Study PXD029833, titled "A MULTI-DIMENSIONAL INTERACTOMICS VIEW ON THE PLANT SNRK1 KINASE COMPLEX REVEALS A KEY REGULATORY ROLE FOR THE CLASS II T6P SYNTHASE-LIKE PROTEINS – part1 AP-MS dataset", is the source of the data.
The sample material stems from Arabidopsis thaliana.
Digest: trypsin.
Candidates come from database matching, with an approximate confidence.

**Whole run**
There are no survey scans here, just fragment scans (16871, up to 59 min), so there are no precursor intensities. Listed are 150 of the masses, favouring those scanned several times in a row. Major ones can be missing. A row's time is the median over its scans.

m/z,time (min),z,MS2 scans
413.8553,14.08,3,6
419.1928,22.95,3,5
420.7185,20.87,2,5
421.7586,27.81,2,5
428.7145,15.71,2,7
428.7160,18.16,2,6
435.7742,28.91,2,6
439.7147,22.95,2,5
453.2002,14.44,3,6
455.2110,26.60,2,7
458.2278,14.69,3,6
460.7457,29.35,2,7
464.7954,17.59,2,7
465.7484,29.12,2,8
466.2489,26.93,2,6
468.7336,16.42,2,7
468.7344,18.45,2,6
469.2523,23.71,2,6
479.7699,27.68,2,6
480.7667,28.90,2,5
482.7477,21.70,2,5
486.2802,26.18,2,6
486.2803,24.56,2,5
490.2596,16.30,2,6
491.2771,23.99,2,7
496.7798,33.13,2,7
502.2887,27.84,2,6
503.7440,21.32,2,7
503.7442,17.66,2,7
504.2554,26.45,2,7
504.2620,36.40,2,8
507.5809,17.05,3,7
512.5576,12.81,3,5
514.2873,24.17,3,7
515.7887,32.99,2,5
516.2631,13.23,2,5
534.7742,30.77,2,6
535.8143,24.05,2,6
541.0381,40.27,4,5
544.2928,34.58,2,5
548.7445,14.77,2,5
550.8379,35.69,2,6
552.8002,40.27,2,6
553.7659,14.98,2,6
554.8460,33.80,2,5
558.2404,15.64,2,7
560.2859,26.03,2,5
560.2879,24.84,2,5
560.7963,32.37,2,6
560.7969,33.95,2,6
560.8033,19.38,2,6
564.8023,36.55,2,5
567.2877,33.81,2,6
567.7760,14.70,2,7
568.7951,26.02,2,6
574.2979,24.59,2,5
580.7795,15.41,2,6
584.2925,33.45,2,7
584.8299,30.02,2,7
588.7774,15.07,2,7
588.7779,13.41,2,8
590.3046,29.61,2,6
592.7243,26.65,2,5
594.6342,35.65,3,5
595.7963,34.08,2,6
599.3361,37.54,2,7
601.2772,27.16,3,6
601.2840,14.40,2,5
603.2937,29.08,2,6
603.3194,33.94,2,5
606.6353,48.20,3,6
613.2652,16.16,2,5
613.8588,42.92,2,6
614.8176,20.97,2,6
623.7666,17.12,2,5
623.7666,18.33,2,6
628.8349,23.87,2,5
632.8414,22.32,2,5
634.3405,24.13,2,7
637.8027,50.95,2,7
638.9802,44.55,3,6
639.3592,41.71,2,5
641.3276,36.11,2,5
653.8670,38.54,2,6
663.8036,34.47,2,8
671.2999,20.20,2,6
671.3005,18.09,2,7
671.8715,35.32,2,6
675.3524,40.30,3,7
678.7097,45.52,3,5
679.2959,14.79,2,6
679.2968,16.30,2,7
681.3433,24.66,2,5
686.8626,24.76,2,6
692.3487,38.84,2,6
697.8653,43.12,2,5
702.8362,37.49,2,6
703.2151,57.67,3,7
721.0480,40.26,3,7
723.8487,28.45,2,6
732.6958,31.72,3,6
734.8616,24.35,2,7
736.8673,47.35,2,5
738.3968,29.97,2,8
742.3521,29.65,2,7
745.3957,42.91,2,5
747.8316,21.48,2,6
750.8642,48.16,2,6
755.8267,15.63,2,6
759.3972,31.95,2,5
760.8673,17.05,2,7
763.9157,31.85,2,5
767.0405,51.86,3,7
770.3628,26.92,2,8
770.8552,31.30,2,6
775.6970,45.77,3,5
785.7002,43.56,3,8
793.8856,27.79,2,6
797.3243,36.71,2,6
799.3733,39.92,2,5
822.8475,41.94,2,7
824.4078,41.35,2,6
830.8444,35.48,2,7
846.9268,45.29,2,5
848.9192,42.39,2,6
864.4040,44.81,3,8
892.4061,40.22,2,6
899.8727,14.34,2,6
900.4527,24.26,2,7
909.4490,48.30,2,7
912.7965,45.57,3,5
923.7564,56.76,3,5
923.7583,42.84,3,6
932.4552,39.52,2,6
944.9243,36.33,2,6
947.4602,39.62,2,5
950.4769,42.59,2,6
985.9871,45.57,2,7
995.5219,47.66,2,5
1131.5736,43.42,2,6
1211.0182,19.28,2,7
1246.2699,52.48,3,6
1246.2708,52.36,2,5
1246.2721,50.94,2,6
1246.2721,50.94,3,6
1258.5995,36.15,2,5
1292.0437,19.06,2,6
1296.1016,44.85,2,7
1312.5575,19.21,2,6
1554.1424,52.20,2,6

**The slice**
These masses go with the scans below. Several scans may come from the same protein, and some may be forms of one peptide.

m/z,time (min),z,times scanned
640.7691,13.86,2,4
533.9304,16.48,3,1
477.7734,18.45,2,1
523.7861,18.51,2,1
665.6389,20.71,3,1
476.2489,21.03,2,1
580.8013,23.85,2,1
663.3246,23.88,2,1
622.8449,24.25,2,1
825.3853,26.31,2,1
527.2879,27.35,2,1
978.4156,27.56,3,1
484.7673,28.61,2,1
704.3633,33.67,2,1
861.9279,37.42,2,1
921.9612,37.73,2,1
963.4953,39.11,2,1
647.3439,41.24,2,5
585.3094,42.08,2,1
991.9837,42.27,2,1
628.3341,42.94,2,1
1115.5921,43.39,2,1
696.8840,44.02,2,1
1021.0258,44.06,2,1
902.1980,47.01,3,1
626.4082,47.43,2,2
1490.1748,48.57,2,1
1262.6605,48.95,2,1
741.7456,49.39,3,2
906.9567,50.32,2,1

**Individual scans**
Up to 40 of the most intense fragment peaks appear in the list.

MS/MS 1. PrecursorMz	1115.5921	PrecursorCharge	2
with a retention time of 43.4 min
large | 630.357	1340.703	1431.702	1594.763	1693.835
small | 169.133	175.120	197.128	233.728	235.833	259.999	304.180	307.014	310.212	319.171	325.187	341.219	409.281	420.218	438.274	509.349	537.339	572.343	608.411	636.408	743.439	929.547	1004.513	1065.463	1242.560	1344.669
Suggested sequence: AGVPVLVYSGDQDSVIPLTGSR 99%
Fragment assignments: int VP-28 at 169.133, y1 at 175.120, int VP at 197.128, int PVL at 310.212, y3 at 319.171, b4 at 325.187, int VPVL at 409.281, y4 at 420.218, b6 at 537.339, int PVLVY at 572.343, a7 at 608.411, y6 at 630.357, b7 at 636.408, y7 at 743.439, y9 at 929.547, y13 at 1344.669, y14 at 1431.702, y15 at 1594.763, y16 at 1693.835

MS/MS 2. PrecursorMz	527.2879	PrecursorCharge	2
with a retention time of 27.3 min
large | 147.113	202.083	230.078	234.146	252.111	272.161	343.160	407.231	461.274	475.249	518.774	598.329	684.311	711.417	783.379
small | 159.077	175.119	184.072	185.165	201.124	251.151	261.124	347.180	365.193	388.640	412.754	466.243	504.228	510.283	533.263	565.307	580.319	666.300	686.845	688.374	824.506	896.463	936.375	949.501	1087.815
Suggested sequence: NDLLHNLSK 99%
Fragment assignments: y1 at 147.113, int LS at 201.124, a2 at 202.083, b2 at 230.078, y2 at 234.146, int LH at 251.151, int HN at 252.111, b3 at 343.160, int LHN at 365.193, y7^2 at 412.754, y4 at 461.274, precursor-17^2 at 518.774, y5-18 at 580.319, y5 at 598.329, y6 at 711.417, y7 at 824.506

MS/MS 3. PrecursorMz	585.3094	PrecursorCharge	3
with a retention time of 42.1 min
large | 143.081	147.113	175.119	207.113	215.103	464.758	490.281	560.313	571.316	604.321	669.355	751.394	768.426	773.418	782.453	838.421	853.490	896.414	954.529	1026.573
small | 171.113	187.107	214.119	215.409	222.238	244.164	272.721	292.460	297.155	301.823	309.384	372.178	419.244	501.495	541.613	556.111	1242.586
Suggested sequence: ASGLKPDVFSFNAMIR as its M+1 isotope 99%
Fragment assignments: y1 at 175.119, y3 at 419.244, y4 at 490.281, y5 at 604.321, b7 at 669.355, y6 at 751.394, b8 at 768.426, y7 at 838.421

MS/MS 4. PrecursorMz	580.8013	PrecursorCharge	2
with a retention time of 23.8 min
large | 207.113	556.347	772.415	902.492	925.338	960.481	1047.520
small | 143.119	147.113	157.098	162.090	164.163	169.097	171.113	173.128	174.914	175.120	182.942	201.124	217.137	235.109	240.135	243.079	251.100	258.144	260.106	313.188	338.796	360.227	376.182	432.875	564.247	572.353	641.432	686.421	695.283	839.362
Suggested sequence: LSGMSEPVVNK 99%
Fragment assignments: y1 at 147.113, a2 at 173.128, b2 at 201.124, b3-18 at 240.135, b3 at 258.144, int VVN at 313.188, y3 at 360.227, y5 at 556.347, y7 at 772.415, y9 at 960.481, y10 at 1047.520

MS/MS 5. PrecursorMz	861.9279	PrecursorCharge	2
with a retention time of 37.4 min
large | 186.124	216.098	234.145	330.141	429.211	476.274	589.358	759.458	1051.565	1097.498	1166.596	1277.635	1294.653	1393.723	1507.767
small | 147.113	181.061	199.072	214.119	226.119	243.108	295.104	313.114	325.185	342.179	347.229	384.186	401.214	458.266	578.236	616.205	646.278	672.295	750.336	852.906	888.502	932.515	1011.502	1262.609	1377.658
Suggested sequence: SQNVQDYEGIIELSK 99%
Fragment assignments: y1 at 147.113, int NV-28 at 186.124, b2-17 at 199.072, int NV at 214.119, b2 at 216.098, y2 at 234.145, int QN at 243.108, b3-17 at 313.114, b3 at 330.141, int QNV at 342.179, y3 at 347.229, a4 at 401.214, b4 at 429.211, y4-18 at 458.266, y4 at 476.274, y5 at 589.358, b6 at 672.295, y7 at 759.458, y8 at 888.502, y9 at 1051.565, y10 at 1166.596, y11-17 at 1277.635, y11 at 1294.653, y12 at 1393.723, y13 at 1507.767

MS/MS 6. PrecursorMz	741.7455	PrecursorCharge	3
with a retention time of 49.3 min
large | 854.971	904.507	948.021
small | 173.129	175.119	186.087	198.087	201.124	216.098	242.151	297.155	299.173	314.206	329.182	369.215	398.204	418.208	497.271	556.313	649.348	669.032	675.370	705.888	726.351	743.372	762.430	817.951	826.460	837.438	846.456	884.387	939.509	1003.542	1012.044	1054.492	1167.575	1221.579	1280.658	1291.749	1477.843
Suggested sequence: SLQSVGQIIGEVLRPLDNER 99%
Fragment assignments: a2 at 173.129, y1 at 175.119, int GQ at 186.087, int QS-18 at 198.087, b2 at 201.124, int QS at 216.098, int LQ at 242.151, int GQI at 299.173, b3 at 329.182, b4-18 at 398.204, y3 at 418.208, b5-18 at 497.271, y9^2 at 556.313, y11^2 at 649.348, y12^2 at 705.888, y6 at 743.372, y13^2 at 762.430, y14-17^2 at 817.951, y14^2 at 826.460, y15-17^2 at 846.456, y15^2 at 854.971, y16^2 at 904.507, y17-17^2 at 939.509, y17^2 at 948.021, y18-17^2 at 1003.542, y18^2 at 1012.044, y11-17 at 1280.658

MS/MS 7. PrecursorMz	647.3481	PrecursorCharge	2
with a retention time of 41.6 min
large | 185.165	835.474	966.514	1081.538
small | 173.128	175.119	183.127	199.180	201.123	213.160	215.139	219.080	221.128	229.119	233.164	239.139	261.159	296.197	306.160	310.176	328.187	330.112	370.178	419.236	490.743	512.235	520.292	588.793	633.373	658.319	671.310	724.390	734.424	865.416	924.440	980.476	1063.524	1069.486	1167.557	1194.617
Suggested sequence: VLDMTTLTIMR 99%
Fragment assignments: y1 at 175.119, a2 at 185.165, int LD-28 at 201.123, b2 at 213.160, int TL at 215.139, int LD at 229.119, y2 at 306.160, b3-18 at 310.176, b3 at 328.187, y4 at 520.292, y5 at 633.373, y6 at 734.424, y7 at 835.474, y8 at 966.514, y9-18 at 1063.524, y9 at 1081.538, y10 at 1194.617

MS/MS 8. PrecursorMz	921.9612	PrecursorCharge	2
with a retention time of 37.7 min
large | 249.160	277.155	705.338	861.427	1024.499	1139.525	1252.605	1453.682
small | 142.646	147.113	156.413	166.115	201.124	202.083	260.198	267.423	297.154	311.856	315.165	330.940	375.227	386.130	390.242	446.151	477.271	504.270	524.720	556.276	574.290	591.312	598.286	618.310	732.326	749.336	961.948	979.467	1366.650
Suggested sequence: LYISNLDYGVSNEDIK 99%
Fragment assignments: y1 at 147.113, int IS at 201.124, int SN at 202.083, a2 at 249.160, y2 at 260.198, b2 at 277.155, int ISN-18 at 297.154, int ISN at 315.165, y3 at 375.227, b3 at 390.242, int SNED at 446.151, b4 at 477.271, y4 at 504.270, b5-17 at 574.290, b5 at 591.312, y5 at 618.310, y6 at 705.338, y8 at 861.427, y9 at 1024.499, y10 at 1139.525, y11 at 1252.605, y12 at 1366.650, y13 at 1453.682

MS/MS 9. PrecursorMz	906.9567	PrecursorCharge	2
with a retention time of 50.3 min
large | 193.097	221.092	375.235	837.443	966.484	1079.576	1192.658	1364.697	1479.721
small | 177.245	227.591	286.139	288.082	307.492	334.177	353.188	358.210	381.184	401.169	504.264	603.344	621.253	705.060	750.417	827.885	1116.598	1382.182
Suggested sequence: GYLDGDLIESFLDLSR 99%
Fragment assignments: a2 at 193.097, b2 at 221.092, int LDG at 286.139, int DGD at 288.082, b3 at 334.177, y3-17 at 358.210, y3 at 375.235, int LDGD at 401.169, y5 at 603.344, b6 at 621.253, y6 at 750.417, y7 at 837.443, y8 at 966.484, y9 at 1079.576, y10 at 1192.658, y12 at 1364.697, y13 at 1479.721

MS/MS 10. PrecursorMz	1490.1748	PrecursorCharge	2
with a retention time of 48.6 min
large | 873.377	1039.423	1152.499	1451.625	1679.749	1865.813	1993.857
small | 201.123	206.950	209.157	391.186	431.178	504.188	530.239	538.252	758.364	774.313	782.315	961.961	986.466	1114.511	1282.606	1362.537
Suggested sequence: VEDSIEEAIQWLDGNQLGEADEFEDK 90%
Fragment assignments: a2 at 201.123, y3 at 391.186, b4 at 431.178, y4 at 538.252, y6 at 782.315, b8 at 873.377, b9 at 986.466, y9 at 1039.423, b10 at 1114.511, y10 at 1152.499, b11-18 at 1282.606, y13 at 1451.625, y15 at 1679.749, y16 at 1865.813, y17 at 1993.857

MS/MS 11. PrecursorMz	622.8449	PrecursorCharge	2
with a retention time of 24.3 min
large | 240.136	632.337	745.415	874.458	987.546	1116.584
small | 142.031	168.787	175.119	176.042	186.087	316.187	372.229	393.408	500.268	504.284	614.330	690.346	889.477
Suggested sequence: KEIELQVTER 99%
Fragment assignments: y1 at 175.119, b2-18 at 240.136, b4 at 500.268, y4 at 504.284, precursor-17^2 at 614.330, y5 at 632.337, y6 at 745.415, y7 at 874.458, y8 at 987.546, y9 at 1116.584

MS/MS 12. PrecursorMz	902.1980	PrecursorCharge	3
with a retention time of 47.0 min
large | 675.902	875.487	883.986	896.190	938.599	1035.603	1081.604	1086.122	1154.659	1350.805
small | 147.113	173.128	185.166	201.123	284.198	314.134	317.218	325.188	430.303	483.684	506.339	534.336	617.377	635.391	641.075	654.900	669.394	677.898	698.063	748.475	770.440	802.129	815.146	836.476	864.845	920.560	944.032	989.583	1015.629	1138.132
Suggested sequence: IGLLHTLATLPSHPESVPINALLAVK 99%
Fragment assignments: y1 at 147.113, b3 at 284.198, int PES at 314.134, y3 at 317.218, int PIN at 325.188, y4 at 430.303, b5 at 534.336, b6-18 at 617.377, b6 at 635.391, y13^2 at 675.902, b13^2 at 677.898, b7 at 748.475, y16^2 at 836.476, b17^2 at 883.986, precursor-18^3 at 896.190, b9 at 920.560, y9 at 938.599, b10-18 at 1015.629, y20^2 at 1035.603, b21^2 at 1081.604, y21^2 at 1086.122, b22^2 at 1138.132, y22^2 at 1154.659, y13 at 1350.805

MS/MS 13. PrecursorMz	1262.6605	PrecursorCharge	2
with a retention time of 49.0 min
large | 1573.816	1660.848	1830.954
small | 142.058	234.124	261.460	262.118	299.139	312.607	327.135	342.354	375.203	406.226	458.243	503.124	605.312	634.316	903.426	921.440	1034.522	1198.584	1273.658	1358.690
Suggested sequence: NFITFAGISPEITVLTWNNTASK 90%
Fragment assignments: a2 at 234.124, b2 at 262.118, b3 at 375.203, y4 at 406.226, b4-18 at 458.243, b5-18 at 605.312, y6 at 634.316, y8-18 at 903.426, y8 at 921.440, y9 at 1034.522, y14 at 1573.816, y15 at 1660.848, y17 at 1830.954

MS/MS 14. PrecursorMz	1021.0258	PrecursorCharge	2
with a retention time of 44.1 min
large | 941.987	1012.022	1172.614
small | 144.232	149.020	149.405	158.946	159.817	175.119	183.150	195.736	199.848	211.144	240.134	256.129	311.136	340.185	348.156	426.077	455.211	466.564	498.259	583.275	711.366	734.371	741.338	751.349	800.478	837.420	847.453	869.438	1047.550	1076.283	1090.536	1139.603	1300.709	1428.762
Suggested sequence: GTPLEDQKPVEIWEMIR 99%
Fragment assignments: y1 at 175.119, int PL-28 at 183.150, int PL at 211.144, b3 at 256.129, int PLE at 340.185, int PLED at 455.211, b5 at 498.259, int PLEDQ at 583.275, int PLEDQK at 711.366, y5 at 734.371, b7 at 741.338, y6 at 847.453, b8 at 869.438, y15^2 at 941.987, precursor-18^2 at 1012.022, b10-18 at 1047.550, y9 at 1172.614, y10 at 1300.709, y11 at 1428.762

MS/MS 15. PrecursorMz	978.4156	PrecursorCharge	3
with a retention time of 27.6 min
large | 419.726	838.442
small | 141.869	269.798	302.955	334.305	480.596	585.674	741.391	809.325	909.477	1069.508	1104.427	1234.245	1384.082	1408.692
Suggested sequence: MYQGGAGGEAGGPGASGMDEDEAPPASGGAGPK 60%
Fragment assignments: y10^2 at 419.726, y9 at 741.391, y10 at 838.442, y11 at 909.477

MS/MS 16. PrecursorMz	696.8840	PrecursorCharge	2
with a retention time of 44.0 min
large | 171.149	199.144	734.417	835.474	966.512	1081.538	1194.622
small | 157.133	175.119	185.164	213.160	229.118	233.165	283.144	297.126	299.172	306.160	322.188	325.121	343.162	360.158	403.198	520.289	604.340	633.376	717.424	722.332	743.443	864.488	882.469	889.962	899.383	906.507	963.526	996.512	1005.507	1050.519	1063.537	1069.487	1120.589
Against scan 7, the neutral mass is about 99.07 Da heavier. The peaks in common include that scan's y2, y4, y5, y6, y7, y8, y9 and y10.
Suggested sequence: VVLDMTTLTIMR 99%
Fragment assignments: a2 at 171.149, y1 at 175.119, int VL-28 at 185.164, b2 at 199.144, int VL at 213.160, int LD at 229.118, y2 at 306.160, int LDM at 360.158, y4 at 520.289, y5 at 633.376, y6 at 734.417, y7 at 835.474, y8 at 966.512, y9 at 1081.538, y10 at 1194.622

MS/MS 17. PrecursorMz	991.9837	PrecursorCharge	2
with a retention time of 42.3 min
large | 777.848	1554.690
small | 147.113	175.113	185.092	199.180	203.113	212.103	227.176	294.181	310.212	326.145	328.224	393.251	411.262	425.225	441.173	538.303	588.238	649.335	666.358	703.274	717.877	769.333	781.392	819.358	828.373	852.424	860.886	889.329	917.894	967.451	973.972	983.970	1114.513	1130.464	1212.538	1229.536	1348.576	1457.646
Suggested sequence: LLTTPNNDFDADQLMFK 99%
Fragment assignments: y1 at 147.113, a2 at 199.180, int PN at 212.103, b2 at 227.176, y2 at 294.181, b3-18 at 310.212, int PNN at 326.145, b3 at 328.224, b4-18 at 411.262, y3 at 425.225, int PNND at 441.173, y4 at 538.303, int PNNDF at 588.238, y5-17 at 649.335, y5 at 666.358, y13-17^2 at 769.333, y13^2 at 777.848, y6 at 781.392, y14-18^2 at 819.358, y14^2 at 828.373, y7 at 852.424, y8 at 967.451, y9 at 1114.513, y10-17 at 1212.538, y10 at 1229.536, y12 at 1457.646, y13 at 1554.690

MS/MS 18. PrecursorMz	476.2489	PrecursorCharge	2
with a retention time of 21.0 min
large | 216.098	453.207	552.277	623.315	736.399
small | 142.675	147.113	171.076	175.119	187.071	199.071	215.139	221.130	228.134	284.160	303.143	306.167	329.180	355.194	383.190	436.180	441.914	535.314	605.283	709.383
Suggested sequence: TNIAVYDR 99%
Fragment assignments: y1 at 175.119, b2-17 at 199.071, b2 at 216.098, int NI at 228.134, b3 at 329.180, b4-17 at 383.190, y3-17 at 436.180, y3 at 453.207, y4 at 552.277, y5 at 623.315, y6 at 736.399

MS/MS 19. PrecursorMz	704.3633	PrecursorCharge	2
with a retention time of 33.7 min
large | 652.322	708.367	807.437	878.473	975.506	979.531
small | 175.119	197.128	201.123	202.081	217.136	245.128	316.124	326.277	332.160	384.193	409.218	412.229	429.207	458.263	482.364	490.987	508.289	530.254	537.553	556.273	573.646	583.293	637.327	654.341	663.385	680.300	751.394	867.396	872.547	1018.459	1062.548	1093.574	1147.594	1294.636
Suggested sequence: ISNNTAVAEVFSR 99%
Fragment assignments: y1 at 175.119, b2 at 201.123, int SN at 202.081, y2-17 at 245.128, int SNN at 316.124, y3 at 409.218, b4 at 429.207, y4 at 508.289, b5 at 530.254, b6-18 at 583.293, y5 at 637.327, y6 at 708.367, y7 at 807.437, y8 at 878.473, y9 at 979.531, y10 at 1093.574, y12 at 1294.636

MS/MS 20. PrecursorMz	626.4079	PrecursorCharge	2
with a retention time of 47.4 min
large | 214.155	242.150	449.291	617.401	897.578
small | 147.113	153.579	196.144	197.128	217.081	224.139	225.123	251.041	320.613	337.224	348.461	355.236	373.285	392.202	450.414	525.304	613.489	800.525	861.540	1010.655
Suggested sequence: QILPSIVQLLK 99%
Fragment assignments: y1 at 147.113, a2 at 214.155, b2-18 at 224.139, b2-17 at 225.123, b2 at 242.150, b3-18 at 337.224, b3 at 355.236, y3 at 373.285, y8^2 at 449.291, int PSIVQ at 525.304, precursor-18^2 at 617.401, y7 at 800.525, y8 at 897.578, y9 at 1010.655

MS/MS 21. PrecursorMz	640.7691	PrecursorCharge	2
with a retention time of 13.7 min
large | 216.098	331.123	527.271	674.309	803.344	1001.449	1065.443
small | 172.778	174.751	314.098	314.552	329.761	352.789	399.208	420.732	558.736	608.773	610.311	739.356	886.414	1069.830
Suggested sequence: SQDFEM(+15.99)AGSHR 99%
Fragment assignments: b2 at 216.098, b3-17 at 314.098, b3 at 331.123, y3 at 399.208, y5 at 527.271, precursor-64^2 at 608.773, y6-64 at 610.311, y6 at 674.309, y7 at 803.344, y8-64 at 886.414, y9-64 at 1001.449, y9 at 1065.443

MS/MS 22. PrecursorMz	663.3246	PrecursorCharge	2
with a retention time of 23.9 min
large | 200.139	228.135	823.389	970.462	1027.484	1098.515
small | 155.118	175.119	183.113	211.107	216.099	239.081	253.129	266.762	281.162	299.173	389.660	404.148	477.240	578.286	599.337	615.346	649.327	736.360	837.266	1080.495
Suggested sequence: NLAGFSSATSQSR 99%
Fragment assignments: y1 at 175.119, a2 at 200.139, b2-17 at 211.107, int SQ at 216.099, b2 at 228.135, b3-18 at 281.162, b3 at 299.173, y4 at 477.240, y5 at 578.286, y6 at 649.327, y7 at 736.360, y8 at 823.389, y9 at 970.462, y10 at 1027.484, y11-18 at 1080.495, y11 at 1098.515

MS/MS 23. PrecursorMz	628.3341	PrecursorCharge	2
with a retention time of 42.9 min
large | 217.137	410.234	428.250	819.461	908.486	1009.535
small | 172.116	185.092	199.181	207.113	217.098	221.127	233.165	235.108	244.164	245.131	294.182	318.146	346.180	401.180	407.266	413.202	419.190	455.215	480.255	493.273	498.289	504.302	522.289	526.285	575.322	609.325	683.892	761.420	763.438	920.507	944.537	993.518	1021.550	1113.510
Suggested sequence: FSTTPLSDIFK 99%
Fragment assignments: a2 at 207.113, b2-18 at 217.098, b2 at 235.108, y2 at 294.182, b3-18 at 318.146, y3 at 407.266, y7^2 at 410.234, int PLSD at 413.202, b4-18 at 419.190, y4 at 522.289, int PLSDI at 526.285, y5 at 609.325, y7 at 819.461, y8 at 920.507, y9 at 1021.550

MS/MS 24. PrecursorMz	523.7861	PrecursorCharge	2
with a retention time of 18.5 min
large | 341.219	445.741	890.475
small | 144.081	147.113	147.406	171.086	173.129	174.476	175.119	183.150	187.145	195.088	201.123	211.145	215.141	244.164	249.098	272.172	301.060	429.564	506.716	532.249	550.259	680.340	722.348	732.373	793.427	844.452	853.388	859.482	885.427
Suggested sequence: GVPLDSHPPK 99%
Fragment assignments: y1 at 147.113, int PL-28 at 183.150, int PL at 211.145, y2 at 244.164, y3 at 341.219, y8^2 at 445.741, int PLDSH at 550.259, y6 at 680.340, y7 at 793.427, y8 at 890.475

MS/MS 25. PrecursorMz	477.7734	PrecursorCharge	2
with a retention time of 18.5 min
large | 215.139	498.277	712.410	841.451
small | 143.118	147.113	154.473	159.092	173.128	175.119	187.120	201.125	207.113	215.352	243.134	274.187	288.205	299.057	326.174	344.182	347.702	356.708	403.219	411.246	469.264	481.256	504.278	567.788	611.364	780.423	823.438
Suggested sequence: LETLSHVR 99%
Fragment assignments: int LS-28 at 173.128, y1 at 175.119, int LS at 201.125, a2 at 215.139, b2 at 243.134, y2 at 274.187, b3-18 at 326.174, b3 at 344.182, y6-18^2 at 347.702, y6^2 at 356.708, y3 at 411.246, y4-17 at 481.256, y4 at 498.277, y5 at 611.364, y6 at 712.410, b7 at 780.423, y7-18 at 823.438, y7 at 841.451

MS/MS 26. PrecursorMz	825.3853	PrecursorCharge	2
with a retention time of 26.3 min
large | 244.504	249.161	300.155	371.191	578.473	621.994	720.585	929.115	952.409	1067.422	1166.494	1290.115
Suggested sequence: LADAIVDDTDSSTGNR 90%
Fragment assignments: b3 at 300.155, b4 at 371.191, y10 at 1067.422, y11 at 1166.494

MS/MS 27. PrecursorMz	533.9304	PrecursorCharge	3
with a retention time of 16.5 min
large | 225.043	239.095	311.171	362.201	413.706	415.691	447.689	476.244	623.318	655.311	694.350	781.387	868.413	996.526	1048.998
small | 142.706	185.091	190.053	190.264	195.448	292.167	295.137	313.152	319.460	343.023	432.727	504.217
Suggested sequence: YKPSQQSSAFNSGAK 99%
Fragment assignments: int PS at 185.091, b2 at 292.167, int PSQ-18 at 295.137, int PSQ at 313.152, y4 at 362.201, b4 at 476.244, y6 at 623.318, y7 at 694.350, y8 at 781.387, y9 at 868.413

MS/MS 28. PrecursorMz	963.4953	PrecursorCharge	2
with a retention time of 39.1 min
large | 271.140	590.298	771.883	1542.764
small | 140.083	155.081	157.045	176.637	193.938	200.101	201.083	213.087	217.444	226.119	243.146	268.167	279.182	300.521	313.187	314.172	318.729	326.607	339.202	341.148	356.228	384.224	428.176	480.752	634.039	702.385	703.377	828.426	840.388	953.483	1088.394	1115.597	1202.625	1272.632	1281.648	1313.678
Suggested sequence: AGAAIPDQSPAMIIPSQMK 90%
Fragment assignments: b3 at 200.101, int PD at 213.087, a4 at 243.146, b4 at 271.140, int GAAI at 313.187, a5 at 356.228, b5 at 384.224, int PDQS at 428.176, y5 at 590.298, y6 at 703.377, y14^2 at 771.883, y15^2 at 828.426, y10 at 1115.597, y11 at 1202.625, y14 at 1542.764

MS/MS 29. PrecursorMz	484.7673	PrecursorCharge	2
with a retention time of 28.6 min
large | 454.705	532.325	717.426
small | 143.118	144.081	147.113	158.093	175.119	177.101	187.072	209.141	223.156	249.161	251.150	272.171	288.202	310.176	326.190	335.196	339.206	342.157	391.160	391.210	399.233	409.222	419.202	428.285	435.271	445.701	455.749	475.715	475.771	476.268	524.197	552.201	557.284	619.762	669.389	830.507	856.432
Suggested sequence: unknown

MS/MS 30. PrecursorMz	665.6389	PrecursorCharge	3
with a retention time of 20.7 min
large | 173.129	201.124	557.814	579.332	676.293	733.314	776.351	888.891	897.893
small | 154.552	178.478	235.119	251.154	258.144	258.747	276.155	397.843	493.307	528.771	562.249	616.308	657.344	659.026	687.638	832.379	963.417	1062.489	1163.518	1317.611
Suggested sequence: TVENPHLENEVGNGGGDEK 90%
Fragment assignments: a2 at 173.129, b2 at 201.124, int PH at 235.119, y2-18 at 258.144, y2 at 276.155, y6 at 562.249, y7 at 676.293, y8 at 733.314, y15^2 at 776.351, y9 at 832.379, y17-18^2 at 888.891, y17^2 at 897.893, b10 at 1163.518, y13 at 1317.611

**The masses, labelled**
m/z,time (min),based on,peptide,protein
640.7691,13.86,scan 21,SQDFEM(+15.99)AGSHR,CLPC2
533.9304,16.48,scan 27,YKPSQQSSAFNSGAK,SKIP
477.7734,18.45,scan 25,LETLSHVR,BIO2
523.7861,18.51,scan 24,GVPLDSHPPK,RNR1
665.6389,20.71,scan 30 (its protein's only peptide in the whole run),TVENPHLENEVGNGGGDEK,"Splicing factor, CC1-like protein (F4ILE1) (rests on one peptide)"
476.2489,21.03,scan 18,TNIAVYDR,At1g55890
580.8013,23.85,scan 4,LSGMSEPVVNK,TIM44-2 (or a close relative)
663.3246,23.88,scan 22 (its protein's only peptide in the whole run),NLAGFSSATSQSR,PRP31 (rests on one peptide)
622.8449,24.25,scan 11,KEIELQVTER,CLPC2 (or a close relative)
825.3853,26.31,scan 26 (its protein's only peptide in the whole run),LADAIVDDTDSSTGNR,AUG4 (rests on one peptide)
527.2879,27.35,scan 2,NDLLHNLSK,HDA19
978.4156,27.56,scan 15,MYQGGAGGEAGGPGASGMDEDEAPPASGGAGPK (uncertain),"HSP70-2, if the peptide is right"
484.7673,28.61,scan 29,unknown,-
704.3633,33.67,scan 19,ISNNTAVAEVFSR,TUBA5 (or a close relative)
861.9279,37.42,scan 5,SQNVQDYEGIIELSK,hypothetical protein (A0A7G2DTN6)
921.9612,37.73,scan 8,LYISNLDYGVSNEDIK,ALY2
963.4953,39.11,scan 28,AGAAIPDQSPAMIIPSQMK,ARP7
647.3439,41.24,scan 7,VLDMTTLTIMR,RPT4B (or a close relative)
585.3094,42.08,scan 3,ASGLKPDVFSFNAMIR as its M+1 isotope,At1g55890
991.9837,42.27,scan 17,LLTTPNNDFDADQLMFK,BIO2
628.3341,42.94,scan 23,FSTTPLSDIFK,PRXIIF
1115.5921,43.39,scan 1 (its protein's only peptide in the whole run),AGVPVLVYSGDQDSVIPLTGSR,SCPL45 (rests on one peptide)
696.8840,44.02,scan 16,VVLDMTTLTIMR,RPT4B (or a close relative)
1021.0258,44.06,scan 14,GTPLEDQKPVEIWEMIR,BIO2
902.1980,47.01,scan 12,IGLLHTLATLPSHPESVPINALLAVK,BIO2
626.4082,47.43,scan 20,QILPSIVQLLK,hypothetical protein (A0A7G2DTN6)
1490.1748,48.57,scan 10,VEDSIEEAIQWLDGNQLGEADEFEDK,HSP70-2
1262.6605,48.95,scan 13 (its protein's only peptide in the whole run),NFITFAGISPEITVLTWNNTASK,PME31 (rests on one peptide)
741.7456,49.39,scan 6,SLQSVGQIIGEVLRPLDNER,RPT4B (or a close relative)
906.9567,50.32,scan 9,GYLDGDLIESFLDLSR,DDB1B

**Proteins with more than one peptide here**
- Scans 3 and 18: 2 peptides of Small ribosomal subunit protein mS78 (rPPR3a) (At1g55890, Q9LG23). These scans cover residues 72-79 and 278-293 of its 398 residues.
- Scans 5 and 20: 2 peptides of hypothetical protein (AT9943_LOCUS2421, A0A7G2DTN6). These scans cover residues 29-43 and 316-326 of its 576 residues.
- Scans 6, 7 and 16: 3 peptides of 26S proteasome regulatory subunit S10B homolog B (RPT4B, Q9MAK9). These scans cover residues 55-74 and 104-115 of its 399 residues. Each could also come from a close relative.
- Scans 11 and 21: 2 peptides of Chaperone protein ClpC2, chloroplastic (CLPC2, Q9SXJ7). These scans cover residues 548-558 and 861-870 of its 952 residues. 1 of the peptides could also come from a close relative.
- Scans 12, 14, 17 and 25: 4 peptides of Biotin synthase, mitochondrial (BIO2, P54967). These scans cover residues 217-224, 246-288 and 333-349 of its 378 residues.